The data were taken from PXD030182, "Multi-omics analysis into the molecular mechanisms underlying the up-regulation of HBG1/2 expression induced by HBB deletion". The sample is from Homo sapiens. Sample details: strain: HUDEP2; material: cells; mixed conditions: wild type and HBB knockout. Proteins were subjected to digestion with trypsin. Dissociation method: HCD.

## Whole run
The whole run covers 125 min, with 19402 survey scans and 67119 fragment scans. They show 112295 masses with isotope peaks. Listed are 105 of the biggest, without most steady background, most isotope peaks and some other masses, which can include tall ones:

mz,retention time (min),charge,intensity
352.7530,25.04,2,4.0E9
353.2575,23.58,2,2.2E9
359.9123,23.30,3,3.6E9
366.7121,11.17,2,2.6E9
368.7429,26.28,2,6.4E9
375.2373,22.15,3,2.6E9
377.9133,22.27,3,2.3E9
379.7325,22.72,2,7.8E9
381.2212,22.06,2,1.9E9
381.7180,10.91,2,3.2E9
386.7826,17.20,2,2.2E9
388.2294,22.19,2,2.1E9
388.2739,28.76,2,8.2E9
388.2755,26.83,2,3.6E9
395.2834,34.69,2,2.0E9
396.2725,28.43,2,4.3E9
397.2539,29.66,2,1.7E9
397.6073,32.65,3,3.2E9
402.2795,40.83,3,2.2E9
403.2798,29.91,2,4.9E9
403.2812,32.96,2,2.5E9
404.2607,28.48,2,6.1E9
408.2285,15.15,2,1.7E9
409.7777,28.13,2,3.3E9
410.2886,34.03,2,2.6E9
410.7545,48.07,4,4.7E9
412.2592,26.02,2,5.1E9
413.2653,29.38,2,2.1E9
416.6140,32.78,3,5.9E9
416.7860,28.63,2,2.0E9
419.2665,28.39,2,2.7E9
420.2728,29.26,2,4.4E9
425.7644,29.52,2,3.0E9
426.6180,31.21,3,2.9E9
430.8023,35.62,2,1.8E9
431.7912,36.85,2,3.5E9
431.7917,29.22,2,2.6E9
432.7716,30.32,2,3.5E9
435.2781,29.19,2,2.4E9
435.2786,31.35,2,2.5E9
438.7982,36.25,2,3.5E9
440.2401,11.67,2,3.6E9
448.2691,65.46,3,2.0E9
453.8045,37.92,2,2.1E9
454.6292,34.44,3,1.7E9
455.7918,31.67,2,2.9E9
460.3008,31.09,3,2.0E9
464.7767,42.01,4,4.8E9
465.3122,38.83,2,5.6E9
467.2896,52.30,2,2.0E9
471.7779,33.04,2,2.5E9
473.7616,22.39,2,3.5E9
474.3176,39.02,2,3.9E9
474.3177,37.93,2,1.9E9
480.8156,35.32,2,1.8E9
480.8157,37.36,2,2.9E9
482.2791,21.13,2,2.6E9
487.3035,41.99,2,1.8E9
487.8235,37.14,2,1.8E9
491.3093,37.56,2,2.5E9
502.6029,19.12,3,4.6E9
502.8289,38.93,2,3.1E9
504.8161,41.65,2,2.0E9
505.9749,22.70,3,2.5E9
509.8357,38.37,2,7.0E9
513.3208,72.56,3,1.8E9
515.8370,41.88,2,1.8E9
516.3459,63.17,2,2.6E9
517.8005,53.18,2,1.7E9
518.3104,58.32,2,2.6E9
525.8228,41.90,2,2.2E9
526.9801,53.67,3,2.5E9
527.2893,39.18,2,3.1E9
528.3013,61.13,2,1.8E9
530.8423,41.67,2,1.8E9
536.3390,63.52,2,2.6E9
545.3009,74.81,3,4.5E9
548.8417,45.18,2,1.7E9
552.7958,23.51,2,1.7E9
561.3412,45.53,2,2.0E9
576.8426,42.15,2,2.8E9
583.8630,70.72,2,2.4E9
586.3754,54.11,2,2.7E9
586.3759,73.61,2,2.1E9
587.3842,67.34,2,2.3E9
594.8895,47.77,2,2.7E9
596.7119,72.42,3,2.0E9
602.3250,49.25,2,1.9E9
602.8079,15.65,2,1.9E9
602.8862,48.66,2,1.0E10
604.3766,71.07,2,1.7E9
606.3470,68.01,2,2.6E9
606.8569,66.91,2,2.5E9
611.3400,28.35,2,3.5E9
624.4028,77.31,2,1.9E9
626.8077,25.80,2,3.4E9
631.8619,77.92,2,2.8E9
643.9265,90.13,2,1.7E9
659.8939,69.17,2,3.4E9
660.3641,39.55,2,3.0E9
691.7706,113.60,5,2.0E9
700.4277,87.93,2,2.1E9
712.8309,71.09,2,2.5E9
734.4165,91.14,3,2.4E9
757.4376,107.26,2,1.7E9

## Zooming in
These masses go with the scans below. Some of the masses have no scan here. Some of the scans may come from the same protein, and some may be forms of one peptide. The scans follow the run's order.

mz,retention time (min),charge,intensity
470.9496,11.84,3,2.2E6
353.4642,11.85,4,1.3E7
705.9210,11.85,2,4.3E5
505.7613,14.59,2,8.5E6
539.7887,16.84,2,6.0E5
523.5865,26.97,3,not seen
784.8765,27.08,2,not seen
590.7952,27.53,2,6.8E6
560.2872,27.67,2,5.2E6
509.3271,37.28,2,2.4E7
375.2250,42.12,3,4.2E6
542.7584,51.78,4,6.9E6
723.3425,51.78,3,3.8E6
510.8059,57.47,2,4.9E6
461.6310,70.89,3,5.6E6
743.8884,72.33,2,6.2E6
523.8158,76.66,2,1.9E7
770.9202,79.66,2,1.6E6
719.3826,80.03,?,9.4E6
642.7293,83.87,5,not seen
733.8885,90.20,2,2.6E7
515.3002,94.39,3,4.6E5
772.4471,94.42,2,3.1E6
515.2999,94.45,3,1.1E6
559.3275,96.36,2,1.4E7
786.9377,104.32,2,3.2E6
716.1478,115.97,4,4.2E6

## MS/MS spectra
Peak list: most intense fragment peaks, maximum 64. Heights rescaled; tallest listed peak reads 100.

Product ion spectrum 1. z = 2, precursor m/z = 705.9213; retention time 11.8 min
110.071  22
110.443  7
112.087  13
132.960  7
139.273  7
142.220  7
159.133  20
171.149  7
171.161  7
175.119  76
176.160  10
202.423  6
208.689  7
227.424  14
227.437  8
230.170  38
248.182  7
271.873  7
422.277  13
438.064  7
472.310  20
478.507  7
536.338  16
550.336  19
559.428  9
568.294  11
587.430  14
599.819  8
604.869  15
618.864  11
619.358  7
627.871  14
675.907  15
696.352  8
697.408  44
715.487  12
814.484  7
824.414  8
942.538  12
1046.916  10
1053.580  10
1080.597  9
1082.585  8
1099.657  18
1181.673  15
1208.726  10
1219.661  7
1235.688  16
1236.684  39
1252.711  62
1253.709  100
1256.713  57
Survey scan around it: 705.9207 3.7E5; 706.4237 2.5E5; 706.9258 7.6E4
Call: (+229.16)-K(+229.16)QQQQHR
P(correct): 90%
Source protein: E3 ubiquitin-protein ligase RNF181 (RNF181, Q9P0P0)
Identified fragments: 110.071 -> imm(H), 112.087 -> imm(R-17), 175.119 -> y_1, 230.170 -> cleaved tag, 550.336 -> b_5^2, 559.428 -> a_1, 568.294 -> y_4, 587.430 -> b_1, 618.864 -> b_6^2, 696.352 -> y_5, 697.408 -> prec-17^2, 715.487 -> b_2, 824.414 -> y_6, 1099.657 -> b_5

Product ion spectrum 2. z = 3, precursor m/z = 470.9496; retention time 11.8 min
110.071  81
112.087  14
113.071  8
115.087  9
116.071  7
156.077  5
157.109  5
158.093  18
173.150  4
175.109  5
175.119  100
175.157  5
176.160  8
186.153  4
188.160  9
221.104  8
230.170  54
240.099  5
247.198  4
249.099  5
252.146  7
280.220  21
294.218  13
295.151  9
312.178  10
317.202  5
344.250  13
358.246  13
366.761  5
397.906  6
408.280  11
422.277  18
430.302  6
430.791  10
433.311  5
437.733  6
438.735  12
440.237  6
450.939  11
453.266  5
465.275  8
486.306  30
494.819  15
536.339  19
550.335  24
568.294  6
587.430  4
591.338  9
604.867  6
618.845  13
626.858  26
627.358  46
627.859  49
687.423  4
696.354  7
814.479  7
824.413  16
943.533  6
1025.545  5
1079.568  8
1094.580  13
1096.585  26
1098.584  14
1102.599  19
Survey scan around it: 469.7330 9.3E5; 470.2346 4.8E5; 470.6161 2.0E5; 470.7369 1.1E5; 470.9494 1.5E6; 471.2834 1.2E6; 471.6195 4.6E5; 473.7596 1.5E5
Same neutral mass as scan 1, at another charge and at about the same time. The peaks in common include scan 1's b_1, b_5^2, y_1, y_4, y_5 and y_6.
Call: (+229.16)-K(+229.16)QQQQHR
P(correct): 99%
Source protein: E3 ubiquitin-protein ligase RNF181 (RNF181, Q9P0P0)
Identified fragments: 110.071 -> imm(H), 112.087 -> imm(R-17), 157.109 -> y_1-18, 158.093 -> y_1-17, 175.119 -> y_1, 230.170 -> cleaved tag, 294.218 -> b_1^2, 295.151 -> y_2-17, 312.178 -> y_2, 358.246 -> b_2^2, 422.277 -> b_3^2, 440.237 -> y_3, 465.275 -> prec-17^3, 486.306 -> b_4^2, 550.335 -> b_5^2, 568.294 -> y_4, 587.430 -> b_1, 696.354 -> y_5, 824.413 -> y_6

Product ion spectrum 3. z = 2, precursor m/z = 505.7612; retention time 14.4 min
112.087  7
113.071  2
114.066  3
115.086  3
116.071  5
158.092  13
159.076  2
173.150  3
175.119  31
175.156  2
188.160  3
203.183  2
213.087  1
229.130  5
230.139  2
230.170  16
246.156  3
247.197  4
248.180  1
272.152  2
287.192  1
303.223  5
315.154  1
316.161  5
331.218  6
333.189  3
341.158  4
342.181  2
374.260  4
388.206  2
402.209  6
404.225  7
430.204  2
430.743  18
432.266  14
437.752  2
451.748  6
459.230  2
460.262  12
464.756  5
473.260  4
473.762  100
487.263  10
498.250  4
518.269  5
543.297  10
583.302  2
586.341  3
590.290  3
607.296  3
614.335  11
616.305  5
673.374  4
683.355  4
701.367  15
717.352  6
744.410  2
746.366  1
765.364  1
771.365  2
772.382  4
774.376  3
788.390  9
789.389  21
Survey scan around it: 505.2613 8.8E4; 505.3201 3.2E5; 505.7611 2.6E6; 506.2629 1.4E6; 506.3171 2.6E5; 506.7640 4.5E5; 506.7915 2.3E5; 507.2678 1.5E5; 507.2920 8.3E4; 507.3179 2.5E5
Call: (+229.16)-TEM(+15.99)ASAR
P(correct): 99%
Source protein: Ribosome biogenesis protein BOP1 (BOP1, Q14137)
Identified fragments: 112.087 -> imm(R-17), 158.092 -> y_1-17, 175.119 -> y_1, 229.130 -> y_2-17, 230.170 -> cleaved tag, 246.156 -> y_2, 303.223 -> a_1, 316.161 -> y_3-17, 331.218 -> b_1, 333.189 -> y_3, 404.225 -> y_4, 432.266 -> a_2, 460.262 -> b_2, 473.762 -> prec-64^2, 487.263 -> y_5-64, 543.297 -> b_3-64, 607.296 -> b_3, 614.335 -> b_4-64, 616.305 -> y_6-64, 701.367 -> b_5-64, 765.364 -> b_5

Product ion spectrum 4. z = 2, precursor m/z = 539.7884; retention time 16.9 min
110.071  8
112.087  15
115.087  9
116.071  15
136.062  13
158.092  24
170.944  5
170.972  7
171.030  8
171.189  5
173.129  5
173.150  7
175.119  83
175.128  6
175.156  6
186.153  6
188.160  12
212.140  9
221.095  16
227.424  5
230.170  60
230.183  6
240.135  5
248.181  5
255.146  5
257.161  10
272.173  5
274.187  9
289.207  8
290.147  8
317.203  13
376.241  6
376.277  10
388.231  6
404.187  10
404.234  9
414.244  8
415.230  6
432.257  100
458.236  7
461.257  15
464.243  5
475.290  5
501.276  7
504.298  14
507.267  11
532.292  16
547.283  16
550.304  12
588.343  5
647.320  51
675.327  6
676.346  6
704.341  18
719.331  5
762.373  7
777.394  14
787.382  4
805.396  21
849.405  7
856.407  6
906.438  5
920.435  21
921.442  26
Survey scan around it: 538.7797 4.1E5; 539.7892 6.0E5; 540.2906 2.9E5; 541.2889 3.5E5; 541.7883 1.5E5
Call: (+229.16)-SSGADGTVR
P(correct): 99%
Source protein: Ribosome biogenesis protein BOP1 (BOP1, Q14137)
Identified fragments: 112.087 -> imm(R-17), 158.092 -> y_1-17, 175.119 -> y_1, 230.170 -> cleaved tag, 257.161 -> y_2-17, 274.187 -> y_2, 289.207 -> a_1, 317.203 -> b_1, 376.241 -> a_2, 404.234 -> b_2, 414.244 -> y_4-18, 415.230 -> y_4-17, 432.257 -> y_4, 461.257 -> b_3, 504.298 -> a_4, 532.292 -> b_4, 547.283 -> y_5, 647.320 -> b_5, 676.346 -> a_6, 704.341 -> b_6, 762.373 -> y_8, 777.394 -> a_7, 787.382 -> b_7-18, 805.396 -> b_7

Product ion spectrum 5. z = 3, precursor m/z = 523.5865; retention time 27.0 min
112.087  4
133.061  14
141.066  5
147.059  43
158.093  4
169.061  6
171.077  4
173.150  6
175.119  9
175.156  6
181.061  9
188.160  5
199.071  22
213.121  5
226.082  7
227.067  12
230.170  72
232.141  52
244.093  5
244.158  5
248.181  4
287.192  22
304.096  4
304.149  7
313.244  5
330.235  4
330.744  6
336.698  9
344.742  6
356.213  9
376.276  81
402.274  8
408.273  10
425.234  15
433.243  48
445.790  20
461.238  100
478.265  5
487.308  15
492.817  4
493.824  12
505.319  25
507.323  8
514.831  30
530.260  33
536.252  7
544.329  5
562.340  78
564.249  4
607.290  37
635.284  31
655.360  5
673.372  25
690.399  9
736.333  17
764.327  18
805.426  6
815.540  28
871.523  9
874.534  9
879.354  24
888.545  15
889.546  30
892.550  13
Call: [+229.1629]-GC[+71.0371]C[+71.0371]EDQGEK[+229.1629]
P(correct): 90%
Source protein: Non-receptor tyrosine-protein kinase TYK2 (TYK2, P29597)
Identified fragments: 230.170 -> cleaved tag, 244.093 -> int. DQ, 244.158 -> y_2-18^2, 287.192 -> b_1, 304.096 -> int. C[+71.0371]E, 336.698 -> y_4-18^2, 376.276 -> y_1, 433.243 -> a_2, 461.238 -> b_2, 487.308 -> y_2-18, 505.319 -> y_2, 544.329 -> y_3-18, 562.340 -> y_3, 607.290 -> a_3, 635.284 -> b_3, 673.372 -> y_4-17, 690.399 -> y_4, 736.333 -> a_4, 764.327 -> b_4, 805.426 -> y_5, 879.354 -> b_5

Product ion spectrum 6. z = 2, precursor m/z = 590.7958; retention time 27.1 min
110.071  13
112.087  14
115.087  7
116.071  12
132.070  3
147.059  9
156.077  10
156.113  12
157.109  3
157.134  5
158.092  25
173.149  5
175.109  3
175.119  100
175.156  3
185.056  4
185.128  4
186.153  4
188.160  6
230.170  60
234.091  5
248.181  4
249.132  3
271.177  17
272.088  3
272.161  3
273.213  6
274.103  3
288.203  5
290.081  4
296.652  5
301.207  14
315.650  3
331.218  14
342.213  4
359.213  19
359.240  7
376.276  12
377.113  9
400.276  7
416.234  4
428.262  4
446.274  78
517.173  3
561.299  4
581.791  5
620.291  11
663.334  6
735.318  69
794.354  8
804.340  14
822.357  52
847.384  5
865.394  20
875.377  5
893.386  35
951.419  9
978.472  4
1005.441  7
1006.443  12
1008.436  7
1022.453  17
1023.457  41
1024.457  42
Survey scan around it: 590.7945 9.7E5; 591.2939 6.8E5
Call: [+229.1629]-ESC[+71.0371]DSALR
P(correct): 90%
Source protein: F-actin-capping protein subunit alpha-1 (CAPZA1, P52907)
Identified fragments: 112.087 -> imm(R-17), 157.109 -> y_1-18, 157.134 -> int. AL-28, 158.092 -> y_1-17, 175.119 -> y_1, 185.128 -> int. AL, 230.170 -> cleaved tag, 271.177 -> y_2-17, 272.161 -> int. SAL, 274.103 -> int. DSA, 288.203 -> y_2, 290.081 -> int. C[+71.0371]D, 331.218 -> a_1, 342.213 -> y_3-17, 359.213 -> b_1, 359.240 -> y_3, 377.113 -> int. SC[+71.0371]D, 428.262 -> y_4-18, 446.274 -> y_4, 561.299 -> y_5, 581.791 -> prec-18^2, 620.291 -> b_3, 735.318 -> b_4, 794.354 -> a_5, 804.340 -> b_5-18, 822.357 -> b_5, 865.394 -> a_6, 875.377 -> b_6-18, 893.386 -> b_6

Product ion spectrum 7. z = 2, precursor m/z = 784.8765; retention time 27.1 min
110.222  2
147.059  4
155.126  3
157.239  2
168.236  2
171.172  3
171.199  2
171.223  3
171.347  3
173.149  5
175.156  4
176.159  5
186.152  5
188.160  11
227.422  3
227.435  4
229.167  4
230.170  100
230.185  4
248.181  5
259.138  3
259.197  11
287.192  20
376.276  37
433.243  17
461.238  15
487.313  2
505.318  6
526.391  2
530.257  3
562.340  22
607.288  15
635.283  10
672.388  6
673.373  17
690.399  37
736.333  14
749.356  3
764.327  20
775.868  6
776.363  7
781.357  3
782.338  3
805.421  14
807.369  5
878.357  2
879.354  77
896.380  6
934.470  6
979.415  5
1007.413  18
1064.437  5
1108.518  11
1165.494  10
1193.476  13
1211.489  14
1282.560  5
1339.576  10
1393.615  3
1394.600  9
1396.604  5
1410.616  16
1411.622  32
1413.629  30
Same neutral mass as scan 5, in a different charge state and at about the same time. Shared peaks include scan 5's b_3, b_4, b_5, y_1, y_2, y_3, y_4 and y_5.
Call: [+229.1629]-GC[+71.0371]C[+71.0371]EDQGEK[+229.1629]
P(correct): 90%
Source protein: Non-receptor tyrosine-protein kinase TYK2 (TYK2, P29597)
Identified fragments: 230.170 -> cleaved tag, 259.197 -> a_1, 287.192 -> b_1, 376.276 -> y_1, 433.243 -> a_2, 461.238 -> b_2, 505.318 -> y_2, 562.340 -> y_3, 607.288 -> a_3, 635.283 -> b_3, 672.388 -> y_4-18, 673.373 -> y_4-17, 690.399 -> y_4, 736.333 -> a_4, 764.327 -> b_4, 775.868 -> prec-18^2, 776.363 -> prec-17^2, 805.421 -> y_5, 879.354 -> b_5, 934.470 -> y_6, 979.415 -> a_6, 1007.413 -> b_6, 1064.437 -> b_7, 1108.518 -> y_7, 1193.476 -> b_8, 1282.560 -> y_8

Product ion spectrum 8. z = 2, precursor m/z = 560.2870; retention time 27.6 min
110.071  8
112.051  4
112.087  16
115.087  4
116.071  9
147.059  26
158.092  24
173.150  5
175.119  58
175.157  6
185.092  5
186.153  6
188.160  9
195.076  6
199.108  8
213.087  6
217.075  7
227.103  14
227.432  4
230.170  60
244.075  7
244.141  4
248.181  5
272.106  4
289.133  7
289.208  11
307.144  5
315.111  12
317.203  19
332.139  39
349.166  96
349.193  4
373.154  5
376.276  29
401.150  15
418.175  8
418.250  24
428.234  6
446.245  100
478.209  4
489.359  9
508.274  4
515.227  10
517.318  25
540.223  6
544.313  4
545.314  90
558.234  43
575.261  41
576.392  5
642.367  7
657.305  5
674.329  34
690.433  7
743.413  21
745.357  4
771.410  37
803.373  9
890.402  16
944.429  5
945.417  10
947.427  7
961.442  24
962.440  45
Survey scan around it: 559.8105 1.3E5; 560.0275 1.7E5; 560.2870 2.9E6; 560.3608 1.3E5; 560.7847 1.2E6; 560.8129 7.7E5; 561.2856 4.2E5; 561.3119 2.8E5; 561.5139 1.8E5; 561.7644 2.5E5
Call: [+229.1629]-SEVPEC[+71.0371]R
P(correct): 90%
Source protein: tRNA N(3)-cytidine methyltransferase METTL2A (METTL2A, Q96IZ6)
Identified fragments: 112.087 -> imm(R-17), 158.092 -> y_1-17, 175.119 -> y_1, 199.108 -> int. PE-28, 227.103 -> int. PE, 230.170 -> cleaved tag, 289.208 -> a_1, 317.203 -> b_1, 332.139 -> y_2-17, 349.166 -> y_2, 401.150 -> int. PEC[+71.0371], 418.250 -> a_2, 428.234 -> b_2-18, 446.245 -> b_2, 478.209 -> y_3, 517.318 -> a_3, 545.314 -> b_3, 558.234 -> y_4-17, 575.261 -> y_4, 642.367 -> b_4, 657.305 -> y_5-17, 674.329 -> y_5, 743.413 -> a_5, 771.410 -> b_5, 803.373 -> y_6

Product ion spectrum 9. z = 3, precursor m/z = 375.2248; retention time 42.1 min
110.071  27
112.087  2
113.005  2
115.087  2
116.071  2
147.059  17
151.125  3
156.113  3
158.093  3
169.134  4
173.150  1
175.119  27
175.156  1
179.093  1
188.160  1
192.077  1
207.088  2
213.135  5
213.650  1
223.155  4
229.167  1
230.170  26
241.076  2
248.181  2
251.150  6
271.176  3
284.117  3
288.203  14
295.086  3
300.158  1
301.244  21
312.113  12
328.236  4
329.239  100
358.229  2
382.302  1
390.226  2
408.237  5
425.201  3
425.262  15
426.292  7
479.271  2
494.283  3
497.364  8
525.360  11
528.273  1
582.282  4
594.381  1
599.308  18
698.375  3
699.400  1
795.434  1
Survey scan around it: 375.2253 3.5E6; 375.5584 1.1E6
Call: [+229.1629]-VPVC[+71.0371]HLR
P(correct): 90%
Source protein: Non-receptor tyrosine-protein kinase TYK2 (TYK2, P29597)
Identified fragments: 110.071 -> imm(H), 112.087 -> imm(R-17), 158.093 -> y_1-17, 175.119 -> y_1, 213.135 -> y_3^2, 223.155 -> int. HL-28, 230.170 -> cleaved tag, 251.150 -> int. HL, 271.176 -> y_2-17, 284.117 -> int. C[+71.0371]H-28, 288.203 -> y_2, 300.158 -> y_4^2, 301.244 -> a_1, 312.113 -> int. C[+71.0371]H, 329.239 -> b_1, 408.237 -> y_3-17, 425.262 -> y_3, 426.292 -> b_2, 497.364 -> a_3, 525.360 -> b_3, 582.282 -> y_4-17, 599.308 -> y_4, 698.375 -> y_5, 699.400 -> b_4, 795.434 -> y_6

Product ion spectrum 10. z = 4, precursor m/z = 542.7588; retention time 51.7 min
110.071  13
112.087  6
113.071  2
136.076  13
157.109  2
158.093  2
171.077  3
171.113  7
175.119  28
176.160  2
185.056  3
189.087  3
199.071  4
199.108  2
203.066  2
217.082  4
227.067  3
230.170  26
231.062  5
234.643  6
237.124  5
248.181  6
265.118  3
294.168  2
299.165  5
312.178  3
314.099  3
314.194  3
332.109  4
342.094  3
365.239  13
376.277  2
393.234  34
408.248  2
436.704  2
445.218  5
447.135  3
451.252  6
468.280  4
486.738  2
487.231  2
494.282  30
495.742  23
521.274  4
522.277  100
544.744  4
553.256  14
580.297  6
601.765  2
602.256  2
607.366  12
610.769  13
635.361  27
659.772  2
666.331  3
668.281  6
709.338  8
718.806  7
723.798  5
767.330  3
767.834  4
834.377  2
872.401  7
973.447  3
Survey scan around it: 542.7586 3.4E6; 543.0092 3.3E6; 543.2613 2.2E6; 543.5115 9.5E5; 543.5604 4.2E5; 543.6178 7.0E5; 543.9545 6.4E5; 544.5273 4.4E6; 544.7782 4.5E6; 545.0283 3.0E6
Call: (+229.16)-YELPTDDDTYEEHRR
P(correct): 99%
Source protein: E3 ubiquitin-protein ligase RNF181 (RNF181, Q9P0P0)
Identified fragments: 110.071 -> imm(H), 112.087 -> imm(R-17), 136.076 -> imm(Y), 157.109 -> y_1-18, 158.093 -> y_1-17, 171.113 -> int. PT-28, 175.119 -> y_1, 189.087 -> int. TD-28, 199.071 -> int. TD-18, 199.108 -> int. PT, 203.066 -> int. DD-28, 217.082 -> int. TD, 230.170 -> cleaved tag, 231.062 -> int. DD, 234.643 -> y_3^2, 237.124 -> int. TY-28, 265.118 -> int. TY, 294.168 -> int. HR, 299.165 -> y_4^2, 314.099 -> int. TDD-18, 314.194 -> y_2-17, 332.109 -> int. TDD, 365.239 -> a_1, 393.234 -> b_1, 436.704 -> y_6-17^2, 445.218 -> y_6^2, 447.135 -> int. TDDD, 451.252 -> y_3-17, 468.280 -> y_3, 486.738 -> y_7-18^2, 487.231 -> y_7-17^2, 494.282 -> a_2, 495.742 -> y_7^2, 522.277 -> b_2, 544.744 -> y_8-17^2, 553.256 -> y_8^2, 580.297 -> y_4-17, 601.765 -> y_9-18^2, 602.256 -> y_9-17^2, 607.366 -> a_3, 610.769 -> y_9^2, 635.361 -> b_3, 659.772 -> y_10-17^2, 668.281 -> y_10^2, 709.338 -> y_5-17, 718.806 -> y_11^2, 767.330 -> y_12^2, 767.834 -> y_12^2 13C, 872.401 -> y_6-17, 973.447 -> y_7-17

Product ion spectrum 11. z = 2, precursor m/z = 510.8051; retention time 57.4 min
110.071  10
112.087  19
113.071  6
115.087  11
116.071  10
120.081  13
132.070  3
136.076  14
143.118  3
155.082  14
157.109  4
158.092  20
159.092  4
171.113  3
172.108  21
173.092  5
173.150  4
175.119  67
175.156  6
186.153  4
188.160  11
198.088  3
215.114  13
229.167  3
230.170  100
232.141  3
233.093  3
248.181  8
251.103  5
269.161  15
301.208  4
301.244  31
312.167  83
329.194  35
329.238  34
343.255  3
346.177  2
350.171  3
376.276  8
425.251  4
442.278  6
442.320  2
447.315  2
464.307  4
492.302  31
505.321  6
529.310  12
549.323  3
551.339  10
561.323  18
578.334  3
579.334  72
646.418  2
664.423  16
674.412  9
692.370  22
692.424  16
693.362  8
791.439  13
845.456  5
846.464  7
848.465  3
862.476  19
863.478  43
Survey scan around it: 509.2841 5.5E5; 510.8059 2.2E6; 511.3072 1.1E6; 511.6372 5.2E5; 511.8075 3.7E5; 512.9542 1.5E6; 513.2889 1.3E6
Call: (+229.16)-VYSLPGR
P(correct): 99%
Source protein: Cochlin (COCH, O43405)
Identified fragments: 112.087 -> imm(R-17), 136.076 -> imm(Y), 155.082 -> int. PG, 157.109 -> y_1-18, 158.092 -> y_1-17, 175.119 -> y_1, 215.114 -> y_2-17, 230.170 -> cleaved tag, 232.141 -> y_2, 233.093 -> int. YS-18, 251.103 -> int. YS, 301.244 -> a_1, 312.167 -> y_3-17, 329.194 -> y_3, 329.238 -> b_1, 425.251 -> y_4-17, 442.278 -> y_4, 464.307 -> a_2, 492.302 -> b_2, 529.310 -> y_5, 551.339 -> a_3, 561.323 -> b_3-18, 579.334 -> b_3, 664.423 -> a_4, 674.412 -> b_4-18, 692.370 -> y_6, 692.424 -> b_4

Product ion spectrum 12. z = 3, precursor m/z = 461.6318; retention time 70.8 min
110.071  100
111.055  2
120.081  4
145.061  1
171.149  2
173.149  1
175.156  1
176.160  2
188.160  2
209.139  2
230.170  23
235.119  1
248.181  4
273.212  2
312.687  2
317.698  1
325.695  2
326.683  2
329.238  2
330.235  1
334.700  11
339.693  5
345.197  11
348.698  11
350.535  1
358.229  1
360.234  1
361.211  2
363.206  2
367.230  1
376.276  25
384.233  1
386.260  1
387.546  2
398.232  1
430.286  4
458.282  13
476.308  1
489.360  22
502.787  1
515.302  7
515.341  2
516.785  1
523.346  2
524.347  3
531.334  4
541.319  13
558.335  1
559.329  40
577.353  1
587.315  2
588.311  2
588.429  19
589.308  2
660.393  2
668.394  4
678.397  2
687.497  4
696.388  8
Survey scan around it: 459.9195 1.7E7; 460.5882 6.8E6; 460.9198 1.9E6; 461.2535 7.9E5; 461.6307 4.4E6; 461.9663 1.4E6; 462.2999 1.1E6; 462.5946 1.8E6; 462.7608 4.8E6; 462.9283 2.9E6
Call: (+229.16)-DITHVVLK(+229.16)
P(correct): 99%
Source protein: Non-receptor tyrosine-protein kinase TYK2 (TYK2, P29597)
Identified fragments: 110.071 -> imm(H), 230.170 -> cleaved tag, 339.693 -> b_4-18^2, 345.197 -> b_1, 348.698 -> b_4^2, 376.276 -> y_1, 398.232 -> b_5^2, 430.286 -> a_2, 458.282 -> b_2, 489.360 -> y_2, 531.334 -> a_3, 541.319 -> b_3-18, 559.329 -> b_3, 588.429 -> y_3, 668.394 -> a_4, 687.497 -> y_4, 696.388 -> b_4

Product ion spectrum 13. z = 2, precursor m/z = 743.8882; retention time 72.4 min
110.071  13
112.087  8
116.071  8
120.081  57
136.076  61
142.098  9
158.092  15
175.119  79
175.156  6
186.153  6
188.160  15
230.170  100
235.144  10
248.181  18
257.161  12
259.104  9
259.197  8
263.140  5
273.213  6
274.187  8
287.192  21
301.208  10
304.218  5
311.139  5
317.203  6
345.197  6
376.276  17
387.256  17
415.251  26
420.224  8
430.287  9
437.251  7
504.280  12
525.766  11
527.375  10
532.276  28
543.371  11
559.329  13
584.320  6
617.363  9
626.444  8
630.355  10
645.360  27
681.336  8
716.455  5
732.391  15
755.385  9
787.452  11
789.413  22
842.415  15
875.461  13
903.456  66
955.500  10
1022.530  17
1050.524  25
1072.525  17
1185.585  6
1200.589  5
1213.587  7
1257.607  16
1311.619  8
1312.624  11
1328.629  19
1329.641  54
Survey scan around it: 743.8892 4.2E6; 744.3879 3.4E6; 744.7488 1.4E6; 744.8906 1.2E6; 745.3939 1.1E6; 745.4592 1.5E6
Call: [+229.1629]-QC[+71.0371]LSGNFYVR
P(correct): 90%
Source protein: tRNA N(3)-cytidine methyltransferase METTL2A (METTL2A, Q96IZ6) (or a close relative)
Identified fragments: 112.087 -> imm(R-17), 120.081 -> imm(F), 136.076 -> imm(Y), 158.092 -> y_1-17, 175.119 -> y_1, 230.170 -> cleaved tag, 235.144 -> int. YV-28, 257.161 -> y_2-17, 259.104 -> int. SGN, 263.140 -> int. YV, 274.187 -> y_2, 311.139 -> int. FY, 420.224 -> y_3-17, 437.251 -> y_3, 504.280 -> a_2, 532.276 -> b_2, 584.320 -> y_4, 617.363 -> a_3, 645.360 -> b_3, 681.336 -> y_5-17, 732.391 -> b_4, 755.385 -> y_6, 789.413 -> b_5, 842.415 -> y_7, 875.461 -> a_6, 903.456 -> b_6, 955.500 -> y_8, 1022.530 -> a_7, 1050.524 -> b_7, 1213.587 -> b_8

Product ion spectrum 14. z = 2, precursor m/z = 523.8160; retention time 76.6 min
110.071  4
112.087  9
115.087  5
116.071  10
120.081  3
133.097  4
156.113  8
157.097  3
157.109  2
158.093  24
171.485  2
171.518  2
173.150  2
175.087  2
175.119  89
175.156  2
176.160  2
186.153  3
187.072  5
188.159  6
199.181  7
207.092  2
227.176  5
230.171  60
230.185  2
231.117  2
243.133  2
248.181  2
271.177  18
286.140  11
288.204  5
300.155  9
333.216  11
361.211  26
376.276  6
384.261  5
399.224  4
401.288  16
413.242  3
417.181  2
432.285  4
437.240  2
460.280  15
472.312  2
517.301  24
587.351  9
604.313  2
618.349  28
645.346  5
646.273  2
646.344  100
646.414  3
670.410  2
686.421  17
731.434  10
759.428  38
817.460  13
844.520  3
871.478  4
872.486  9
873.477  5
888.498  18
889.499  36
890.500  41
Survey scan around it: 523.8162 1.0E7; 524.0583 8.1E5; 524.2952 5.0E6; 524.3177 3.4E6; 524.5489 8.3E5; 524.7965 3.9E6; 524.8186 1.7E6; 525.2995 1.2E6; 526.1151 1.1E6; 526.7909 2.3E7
Call: (+229.16)-MVGELLR
P(correct): 99%
Source protein: Dihydroxyacetone phosphate acyltransferase (GNPAT, O15228)
Identified fragments: 112.087 -> imm(R-17), 157.097 -> int. VG, 157.109 -> y_1-18, 158.093 -> y_1-17, 175.119 -> y_1, 187.072 -> int. GE, 199.181 -> int. LL-28, 227.176 -> int. LL, 230.171 -> cleaved tag, 243.133 -> int. EL, 271.177 -> y_2-17, 286.140 -> int. VGE, 288.204 -> y_2, 300.155 -> int. GEL, 333.216 -> a_1, 361.211 -> b_1, 384.261 -> y_3-17, 399.224 -> int. VGEL, 401.288 -> y_3, 413.242 -> int. GELL, 432.285 -> a_2, 460.280 -> b_2, 517.301 -> b_3, 587.351 -> y_5, 618.349 -> a_4, 646.344 -> b_4, 686.421 -> y_6, 731.434 -> a_5, 759.428 -> b_5

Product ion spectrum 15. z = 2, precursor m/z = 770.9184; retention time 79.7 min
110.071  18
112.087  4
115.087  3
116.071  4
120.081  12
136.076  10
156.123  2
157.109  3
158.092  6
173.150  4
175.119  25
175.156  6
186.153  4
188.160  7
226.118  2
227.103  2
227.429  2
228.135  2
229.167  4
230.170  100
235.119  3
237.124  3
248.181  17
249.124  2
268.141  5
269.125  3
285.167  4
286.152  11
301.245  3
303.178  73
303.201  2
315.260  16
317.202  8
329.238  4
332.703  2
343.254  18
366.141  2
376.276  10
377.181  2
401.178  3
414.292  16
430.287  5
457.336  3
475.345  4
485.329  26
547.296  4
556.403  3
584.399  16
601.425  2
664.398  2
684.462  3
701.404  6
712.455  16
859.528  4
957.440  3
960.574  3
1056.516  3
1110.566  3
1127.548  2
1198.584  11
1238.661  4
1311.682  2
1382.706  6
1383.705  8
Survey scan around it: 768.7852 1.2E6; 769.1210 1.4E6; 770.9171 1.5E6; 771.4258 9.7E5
Call: (+229.16)-IAAVQFTYDQR
P(correct): 99%
Source protein: Cochlin (COCH, O43405)
Identified fragments: 112.087 -> imm(R-17), 120.081 -> imm(F), 136.076 -> imm(Y), 157.109 -> y_1-18, 158.092 -> y_1-17, 175.119 -> y_1, 228.135 -> int. VQ, 230.170 -> cleaved tag, 249.124 -> int. FT, 285.167 -> y_2-18, 286.152 -> y_2-17, 303.178 -> y_2, 315.260 -> a_1, 343.254 -> b_1, 377.181 -> int. QFT, 401.178 -> y_3-17, 414.292 -> b_2, 457.336 -> a_3, 485.329 -> b_3, 556.403 -> a_4, 584.399 -> b_4, 684.462 -> a_5, 712.455 -> b_5, 859.528 -> b_6, 957.440 -> y_7, 960.574 -> b_7, 1056.516 -> y_8, 1127.548 -> y_9, 1198.584 -> y_10, 1238.661 -> b_9

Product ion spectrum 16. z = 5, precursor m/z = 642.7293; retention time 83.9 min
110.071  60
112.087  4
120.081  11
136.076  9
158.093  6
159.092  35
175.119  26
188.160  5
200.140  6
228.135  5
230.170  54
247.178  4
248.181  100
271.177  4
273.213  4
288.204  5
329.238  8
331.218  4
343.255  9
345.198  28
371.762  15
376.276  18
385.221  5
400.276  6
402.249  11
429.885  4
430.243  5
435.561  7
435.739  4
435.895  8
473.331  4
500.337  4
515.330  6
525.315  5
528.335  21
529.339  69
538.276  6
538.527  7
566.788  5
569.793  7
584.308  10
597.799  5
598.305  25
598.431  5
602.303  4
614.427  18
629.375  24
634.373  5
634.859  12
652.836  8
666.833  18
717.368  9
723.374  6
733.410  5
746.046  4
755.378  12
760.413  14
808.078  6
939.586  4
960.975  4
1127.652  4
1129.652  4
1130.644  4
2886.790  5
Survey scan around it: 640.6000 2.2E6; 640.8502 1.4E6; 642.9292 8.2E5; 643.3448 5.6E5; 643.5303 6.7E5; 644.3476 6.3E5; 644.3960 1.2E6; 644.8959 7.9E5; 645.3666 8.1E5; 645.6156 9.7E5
Call: unknown

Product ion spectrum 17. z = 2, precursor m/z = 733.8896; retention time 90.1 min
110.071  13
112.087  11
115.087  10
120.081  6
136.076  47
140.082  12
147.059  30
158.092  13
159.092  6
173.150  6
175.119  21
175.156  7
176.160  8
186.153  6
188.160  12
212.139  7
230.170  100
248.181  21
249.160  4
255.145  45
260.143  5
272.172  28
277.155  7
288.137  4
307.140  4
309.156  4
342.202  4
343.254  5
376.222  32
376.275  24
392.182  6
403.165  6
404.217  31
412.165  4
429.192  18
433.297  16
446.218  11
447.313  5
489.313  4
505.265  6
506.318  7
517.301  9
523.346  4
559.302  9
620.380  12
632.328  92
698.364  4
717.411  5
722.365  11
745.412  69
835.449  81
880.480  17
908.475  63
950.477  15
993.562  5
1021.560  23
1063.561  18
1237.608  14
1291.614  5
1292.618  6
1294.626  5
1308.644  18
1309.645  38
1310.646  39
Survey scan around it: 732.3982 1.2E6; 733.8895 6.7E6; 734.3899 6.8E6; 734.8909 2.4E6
Call: [+229.1629]-C[+71.0371]LDLYLC[+71.0371]PR
P(correct): 90%
Source protein: Ribosome biogenesis protein BOP1 (BOP1, Q14137)
Identified fragments: 112.087 -> imm(R-17), 136.076 -> imm(Y), 158.092 -> y_1-17, 175.119 -> y_1, 230.170 -> cleaved tag, 249.160 -> int. LY-28, 255.145 -> y_2-17, 260.143 -> int. LC[+71.0371]-28, 272.172 -> y_2, 277.155 -> int. LY, 288.137 -> int. LC[+71.0371], 342.202 -> int. LDL, 376.222 -> a_1, 392.182 -> int. DLY, 404.217 -> b_1, 429.192 -> y_3-17, 446.218 -> y_3, 505.265 -> int. LDLY, 517.301 -> b_2, 559.302 -> y_4, 632.328 -> b_3, 722.365 -> y_5, 745.412 -> b_4, 835.449 -> y_6, 880.480 -> a_5, 908.475 -> b_5, 950.477 -> y_7, 993.562 -> a_6, 1021.560 -> b_6, 1063.561 -> y_8

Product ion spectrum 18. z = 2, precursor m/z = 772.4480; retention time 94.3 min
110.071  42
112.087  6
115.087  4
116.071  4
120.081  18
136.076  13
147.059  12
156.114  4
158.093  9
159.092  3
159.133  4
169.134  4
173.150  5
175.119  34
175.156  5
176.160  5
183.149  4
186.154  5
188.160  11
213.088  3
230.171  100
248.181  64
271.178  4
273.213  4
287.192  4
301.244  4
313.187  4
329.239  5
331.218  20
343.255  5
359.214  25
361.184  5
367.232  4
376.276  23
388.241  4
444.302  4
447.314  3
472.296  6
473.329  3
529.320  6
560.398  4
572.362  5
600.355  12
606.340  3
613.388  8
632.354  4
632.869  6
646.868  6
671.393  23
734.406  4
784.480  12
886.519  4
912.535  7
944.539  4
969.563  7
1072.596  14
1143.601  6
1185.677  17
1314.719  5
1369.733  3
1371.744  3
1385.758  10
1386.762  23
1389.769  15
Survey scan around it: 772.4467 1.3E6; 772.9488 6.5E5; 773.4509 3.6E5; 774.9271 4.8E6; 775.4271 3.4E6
Call: [+229.1629]-ELGAALQGC[+71.0371]LLR
P(correct): 90%
Source protein: Non-receptor tyrosine-protein kinase TYK2 (TYK2, P29597)
Identified fragments: 112.087 -> imm(R-17), 158.093 -> y_1-17, 175.119 -> y_1, 230.171 -> cleaved tag, 271.178 -> y_2-17, 313.187 -> int. ALQ, 331.218 -> a_1, 359.214 -> b_1, 444.302 -> a_2, 472.296 -> b_2, 529.320 -> b_3, 572.362 -> a_4, 600.355 -> b_4, 632.354 -> y_5, 671.393 -> b_5, 784.480 -> b_6, 912.535 -> b_7, 944.539 -> y_8, 969.563 -> b_8, 1072.596 -> y_10, 1143.601 -> b_9, 1185.677 -> y_11

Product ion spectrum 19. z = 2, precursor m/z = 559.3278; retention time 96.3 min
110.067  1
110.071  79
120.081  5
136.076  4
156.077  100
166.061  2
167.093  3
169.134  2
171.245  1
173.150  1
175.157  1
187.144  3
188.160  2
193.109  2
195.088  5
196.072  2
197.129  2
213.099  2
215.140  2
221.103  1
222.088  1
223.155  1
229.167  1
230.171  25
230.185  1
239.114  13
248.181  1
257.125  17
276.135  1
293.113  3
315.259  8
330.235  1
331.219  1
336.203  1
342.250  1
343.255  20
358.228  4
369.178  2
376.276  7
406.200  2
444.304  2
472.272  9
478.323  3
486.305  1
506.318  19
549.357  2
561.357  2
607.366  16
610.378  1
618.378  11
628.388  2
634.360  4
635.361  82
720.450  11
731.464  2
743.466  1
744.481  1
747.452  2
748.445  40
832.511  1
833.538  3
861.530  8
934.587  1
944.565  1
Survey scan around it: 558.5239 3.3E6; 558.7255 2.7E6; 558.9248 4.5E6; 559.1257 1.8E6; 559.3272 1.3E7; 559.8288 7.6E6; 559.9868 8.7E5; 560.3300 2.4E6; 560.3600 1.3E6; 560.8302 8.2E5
Call: (+229.16)-LYELLTH
P(correct): 98%
Source protein: Non-receptor tyrosine-protein kinase TYK2 (TYK2, P29597) (or a close relative)
Identified fragments: 110.071 -> imm(H), 136.076 -> imm(Y), 156.077 -> y_1, 187.144 -> int. LT-28, 197.129 -> int. LT-18, 215.140 -> int. LT, 230.171 -> cleaved tag, 239.114 -> y_2-18, 257.125 -> y_2, 293.113 -> int. YE, 315.259 -> a_1, 343.255 -> b_1, 406.200 -> int. YEL, 478.323 -> a_2, 506.318 -> b_2, 607.366 -> a_3, 635.361 -> b_3, 720.450 -> a_4, 748.445 -> b_4, 833.538 -> a_5, 861.530 -> b_5, 944.565 -> b_6-18

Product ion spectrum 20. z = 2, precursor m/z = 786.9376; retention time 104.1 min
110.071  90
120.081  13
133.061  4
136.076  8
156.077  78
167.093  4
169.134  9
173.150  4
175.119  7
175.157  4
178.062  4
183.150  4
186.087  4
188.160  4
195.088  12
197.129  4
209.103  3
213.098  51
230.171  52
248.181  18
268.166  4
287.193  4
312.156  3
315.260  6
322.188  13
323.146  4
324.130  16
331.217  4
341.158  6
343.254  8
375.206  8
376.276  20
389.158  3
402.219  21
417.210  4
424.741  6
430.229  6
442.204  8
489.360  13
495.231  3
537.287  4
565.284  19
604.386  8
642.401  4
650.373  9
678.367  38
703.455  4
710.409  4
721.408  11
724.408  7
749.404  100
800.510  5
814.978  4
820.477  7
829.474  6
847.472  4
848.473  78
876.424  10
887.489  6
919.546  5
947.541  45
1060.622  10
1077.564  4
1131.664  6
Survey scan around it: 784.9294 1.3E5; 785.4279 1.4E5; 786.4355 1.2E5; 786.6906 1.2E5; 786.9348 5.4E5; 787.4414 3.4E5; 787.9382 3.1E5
Call: (+229.16)-GDYLAVVLATQGH
P(correct): 99%
Source protein: Ribosome biogenesis protein BOP1 (BOP1, Q14137)
Identified fragments: 110.071 -> imm(H), 136.076 -> imm(Y), 156.077 -> y_1, 186.087 -> int. QG, 195.088 -> y_2-18, 213.098 -> y_2, 230.171 -> cleaved tag, 287.193 -> b_1, 323.146 -> y_3-18, 324.130 -> y_3-17, 341.158 -> y_3, 402.219 -> b_2, 442.204 -> y_4, 495.231 -> y_5-18, 537.287 -> a_3, 565.284 -> b_3, 650.373 -> a_4, 678.367 -> b_4, 721.408 -> a_5, 749.404 -> b_5, 820.477 -> a_6, 848.473 -> b_6, 919.546 -> a_7, 947.541 -> b_7, 1060.622 -> b_8, 1131.664 -> b_9

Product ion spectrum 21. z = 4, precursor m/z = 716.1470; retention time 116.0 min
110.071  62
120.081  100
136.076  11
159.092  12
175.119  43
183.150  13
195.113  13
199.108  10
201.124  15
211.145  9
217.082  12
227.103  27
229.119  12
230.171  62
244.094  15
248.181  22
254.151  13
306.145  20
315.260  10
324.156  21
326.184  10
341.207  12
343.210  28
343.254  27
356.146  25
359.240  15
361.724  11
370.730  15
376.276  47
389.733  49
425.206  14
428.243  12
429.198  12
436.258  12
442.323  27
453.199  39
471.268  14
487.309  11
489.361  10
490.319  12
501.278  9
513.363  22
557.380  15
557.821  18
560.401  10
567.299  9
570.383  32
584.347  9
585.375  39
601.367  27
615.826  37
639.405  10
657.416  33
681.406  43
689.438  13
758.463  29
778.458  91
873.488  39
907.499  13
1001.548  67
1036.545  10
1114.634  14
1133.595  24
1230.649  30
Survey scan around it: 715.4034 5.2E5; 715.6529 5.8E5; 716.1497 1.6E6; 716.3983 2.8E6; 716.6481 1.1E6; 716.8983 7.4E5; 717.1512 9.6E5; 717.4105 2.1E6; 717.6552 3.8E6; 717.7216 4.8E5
Call: (+229.16)-LVAGSTDQLLSAFVPPEEPPLQPAR
P(correct): 99%
Source protein: Ribosome biogenesis protein BOP1 (BOP1, Q14137)
Identified fragments: 120.081 -> imm(F), 175.119 -> y_1, 183.150 -> int. PL-28, 195.113 -> int. PP, 199.108 -> int. PE-28, 201.124 -> int. LS, 211.145 -> int. PL, 217.082 -> int. TD, 227.103 -> int. PE, 230.171 -> cleaved tag, 244.094 -> int. DQ, 306.145 -> int. SAF, 315.260 -> a_1, 324.156 -> int. PPE, 326.184 -> y_3-17, 341.207 -> y_6^2, 343.210 -> y_3, 343.254 -> b_1, 356.146 -> int. PEE, 389.733 -> y_7^2, 436.258 -> int. PPLQ, 442.323 -> b_2, 453.199 -> int. PPEE, 471.268 -> y_4, 513.363 -> b_3, 567.299 -> y_10^2, 570.383 -> b_4, 584.347 -> y_5, 615.826 -> y_11^2, 639.405 -> b_5-18, 657.416 -> b_5, 681.406 -> y_6, 758.463 -> b_6, 778.458 -> y_7, 873.488 -> b_7, 907.499 -> y_8, 1001.548 -> b_8, 1036.545 -> y_9, 1114.634 -> b_9, 1133.595 -> y_10, 1230.649 -> y_11

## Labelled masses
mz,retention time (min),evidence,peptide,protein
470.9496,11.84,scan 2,(+229.16)-K(+229.16)QQQQHR,RNF181
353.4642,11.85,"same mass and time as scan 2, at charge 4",(+229.16)-K(+229.16)QQQQHR,RNF181
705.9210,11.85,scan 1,(+229.16)-K(+229.16)QQQQHR,RNF181
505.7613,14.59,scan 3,(+229.16)-TEM(+15.99)ASAR,BOP1
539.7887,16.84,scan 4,(+229.16)-SSGADGTVR,BOP1
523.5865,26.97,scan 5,[+229.1629]-GC[+71.0371]C[+71.0371]EDQGEK[+229.1629],TYK2
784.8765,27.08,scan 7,[+229.1629]-GC[+71.0371]C[+71.0371]EDQGEK[+229.1629],TYK2
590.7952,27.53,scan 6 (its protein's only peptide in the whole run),[+229.1629]-ESC[+71.0371]DSALR,CAPZA1 (rests on one peptide)
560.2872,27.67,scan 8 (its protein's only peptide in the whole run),[+229.1629]-SEVPEC[+71.0371]R,METTL2A (rests on one peptide)
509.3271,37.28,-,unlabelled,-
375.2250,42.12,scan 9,[+229.1629]-VPVC[+71.0371]HLR,TYK2
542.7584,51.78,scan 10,(+229.16)-YELPTDDDTYEEHRR,RNF181
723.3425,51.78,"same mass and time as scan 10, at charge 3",(+229.16)-YELPTDDDTYEEHRR,RNF181
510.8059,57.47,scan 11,(+229.16)-VYSLPGR,COCH
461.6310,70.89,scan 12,(+229.16)-DITHVVLK(+229.16),TYK2
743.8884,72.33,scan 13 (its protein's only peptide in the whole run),[+229.1629]-QC[+71.0371]LSGNFYVR,METTL2A (or a close relative) (rests on one peptide)
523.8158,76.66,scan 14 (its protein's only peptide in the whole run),(+229.16)-MVGELLR,GNPAT (rests on one peptide)
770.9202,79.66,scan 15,(+229.16)-IAAVQFTYDQR,COCH
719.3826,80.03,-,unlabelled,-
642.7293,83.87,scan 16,unlabelled,-
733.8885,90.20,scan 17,[+229.1629]-C[+71.0371]LDLYLC[+71.0371]PR,BOP1
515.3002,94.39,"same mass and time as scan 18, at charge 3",[+229.1629]-ELGAALQGC[+71.0371]LLR,TYK2
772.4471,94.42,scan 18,[+229.1629]-ELGAALQGC[+71.0371]LLR,TYK2
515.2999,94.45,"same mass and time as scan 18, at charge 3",[+229.1629]-ELGAALQGC[+71.0371]LLR,TYK2
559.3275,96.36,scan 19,(+229.16)-LYELLTH,TYK2 (or a close relative)
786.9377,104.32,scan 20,(+229.16)-GDYLAVVLATQGH,BOP1
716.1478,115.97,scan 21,(+229.16)-LVAGSTDQLLSAFVPPEEPPLQPAR,BOP1

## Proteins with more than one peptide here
- Scans 1, 2 and 10: 2 peptides of E3 ubiquitin-protein ligase RNF181 (RNF181, Q9P0P0). These scans cover residues 118-132 and 137-143 of its 153 residues.
- Scans 3, 4, 17, 20 and 21: 5 peptides of Ribosome biogenesis protein BOP1 (BOP1, Q14137). These scans cover residues 111-117, 367-375, 490-514, 546-558 and 735-743 of its 746 residues.
- Scans 5, 7, 9, 12, 18 and 19: 5 peptides of Non-receptor tyrosine-protein kinase TYK2 (TYK2, P29597). These scans cover residues 275-281, 382-389, 528-539, 964-972 and 1091-1097 of its 1187 residues. 1 of the peptides could also come from a close relative.
- Scans 8 and 13: 2 peptides of tRNA N(3)-cytidine methyltransferase METTL2A (METTL2A, Q96IZ6). These scans cover residues 121-127 and 307-316 of its 378 residues. 1 of the peptides could also come from a close relative.
- Scans 11 and 15: 2 peptides of Cochlin (COCH, O43405). These scans cover residues 92-98 and 406-416 of its 550 residues.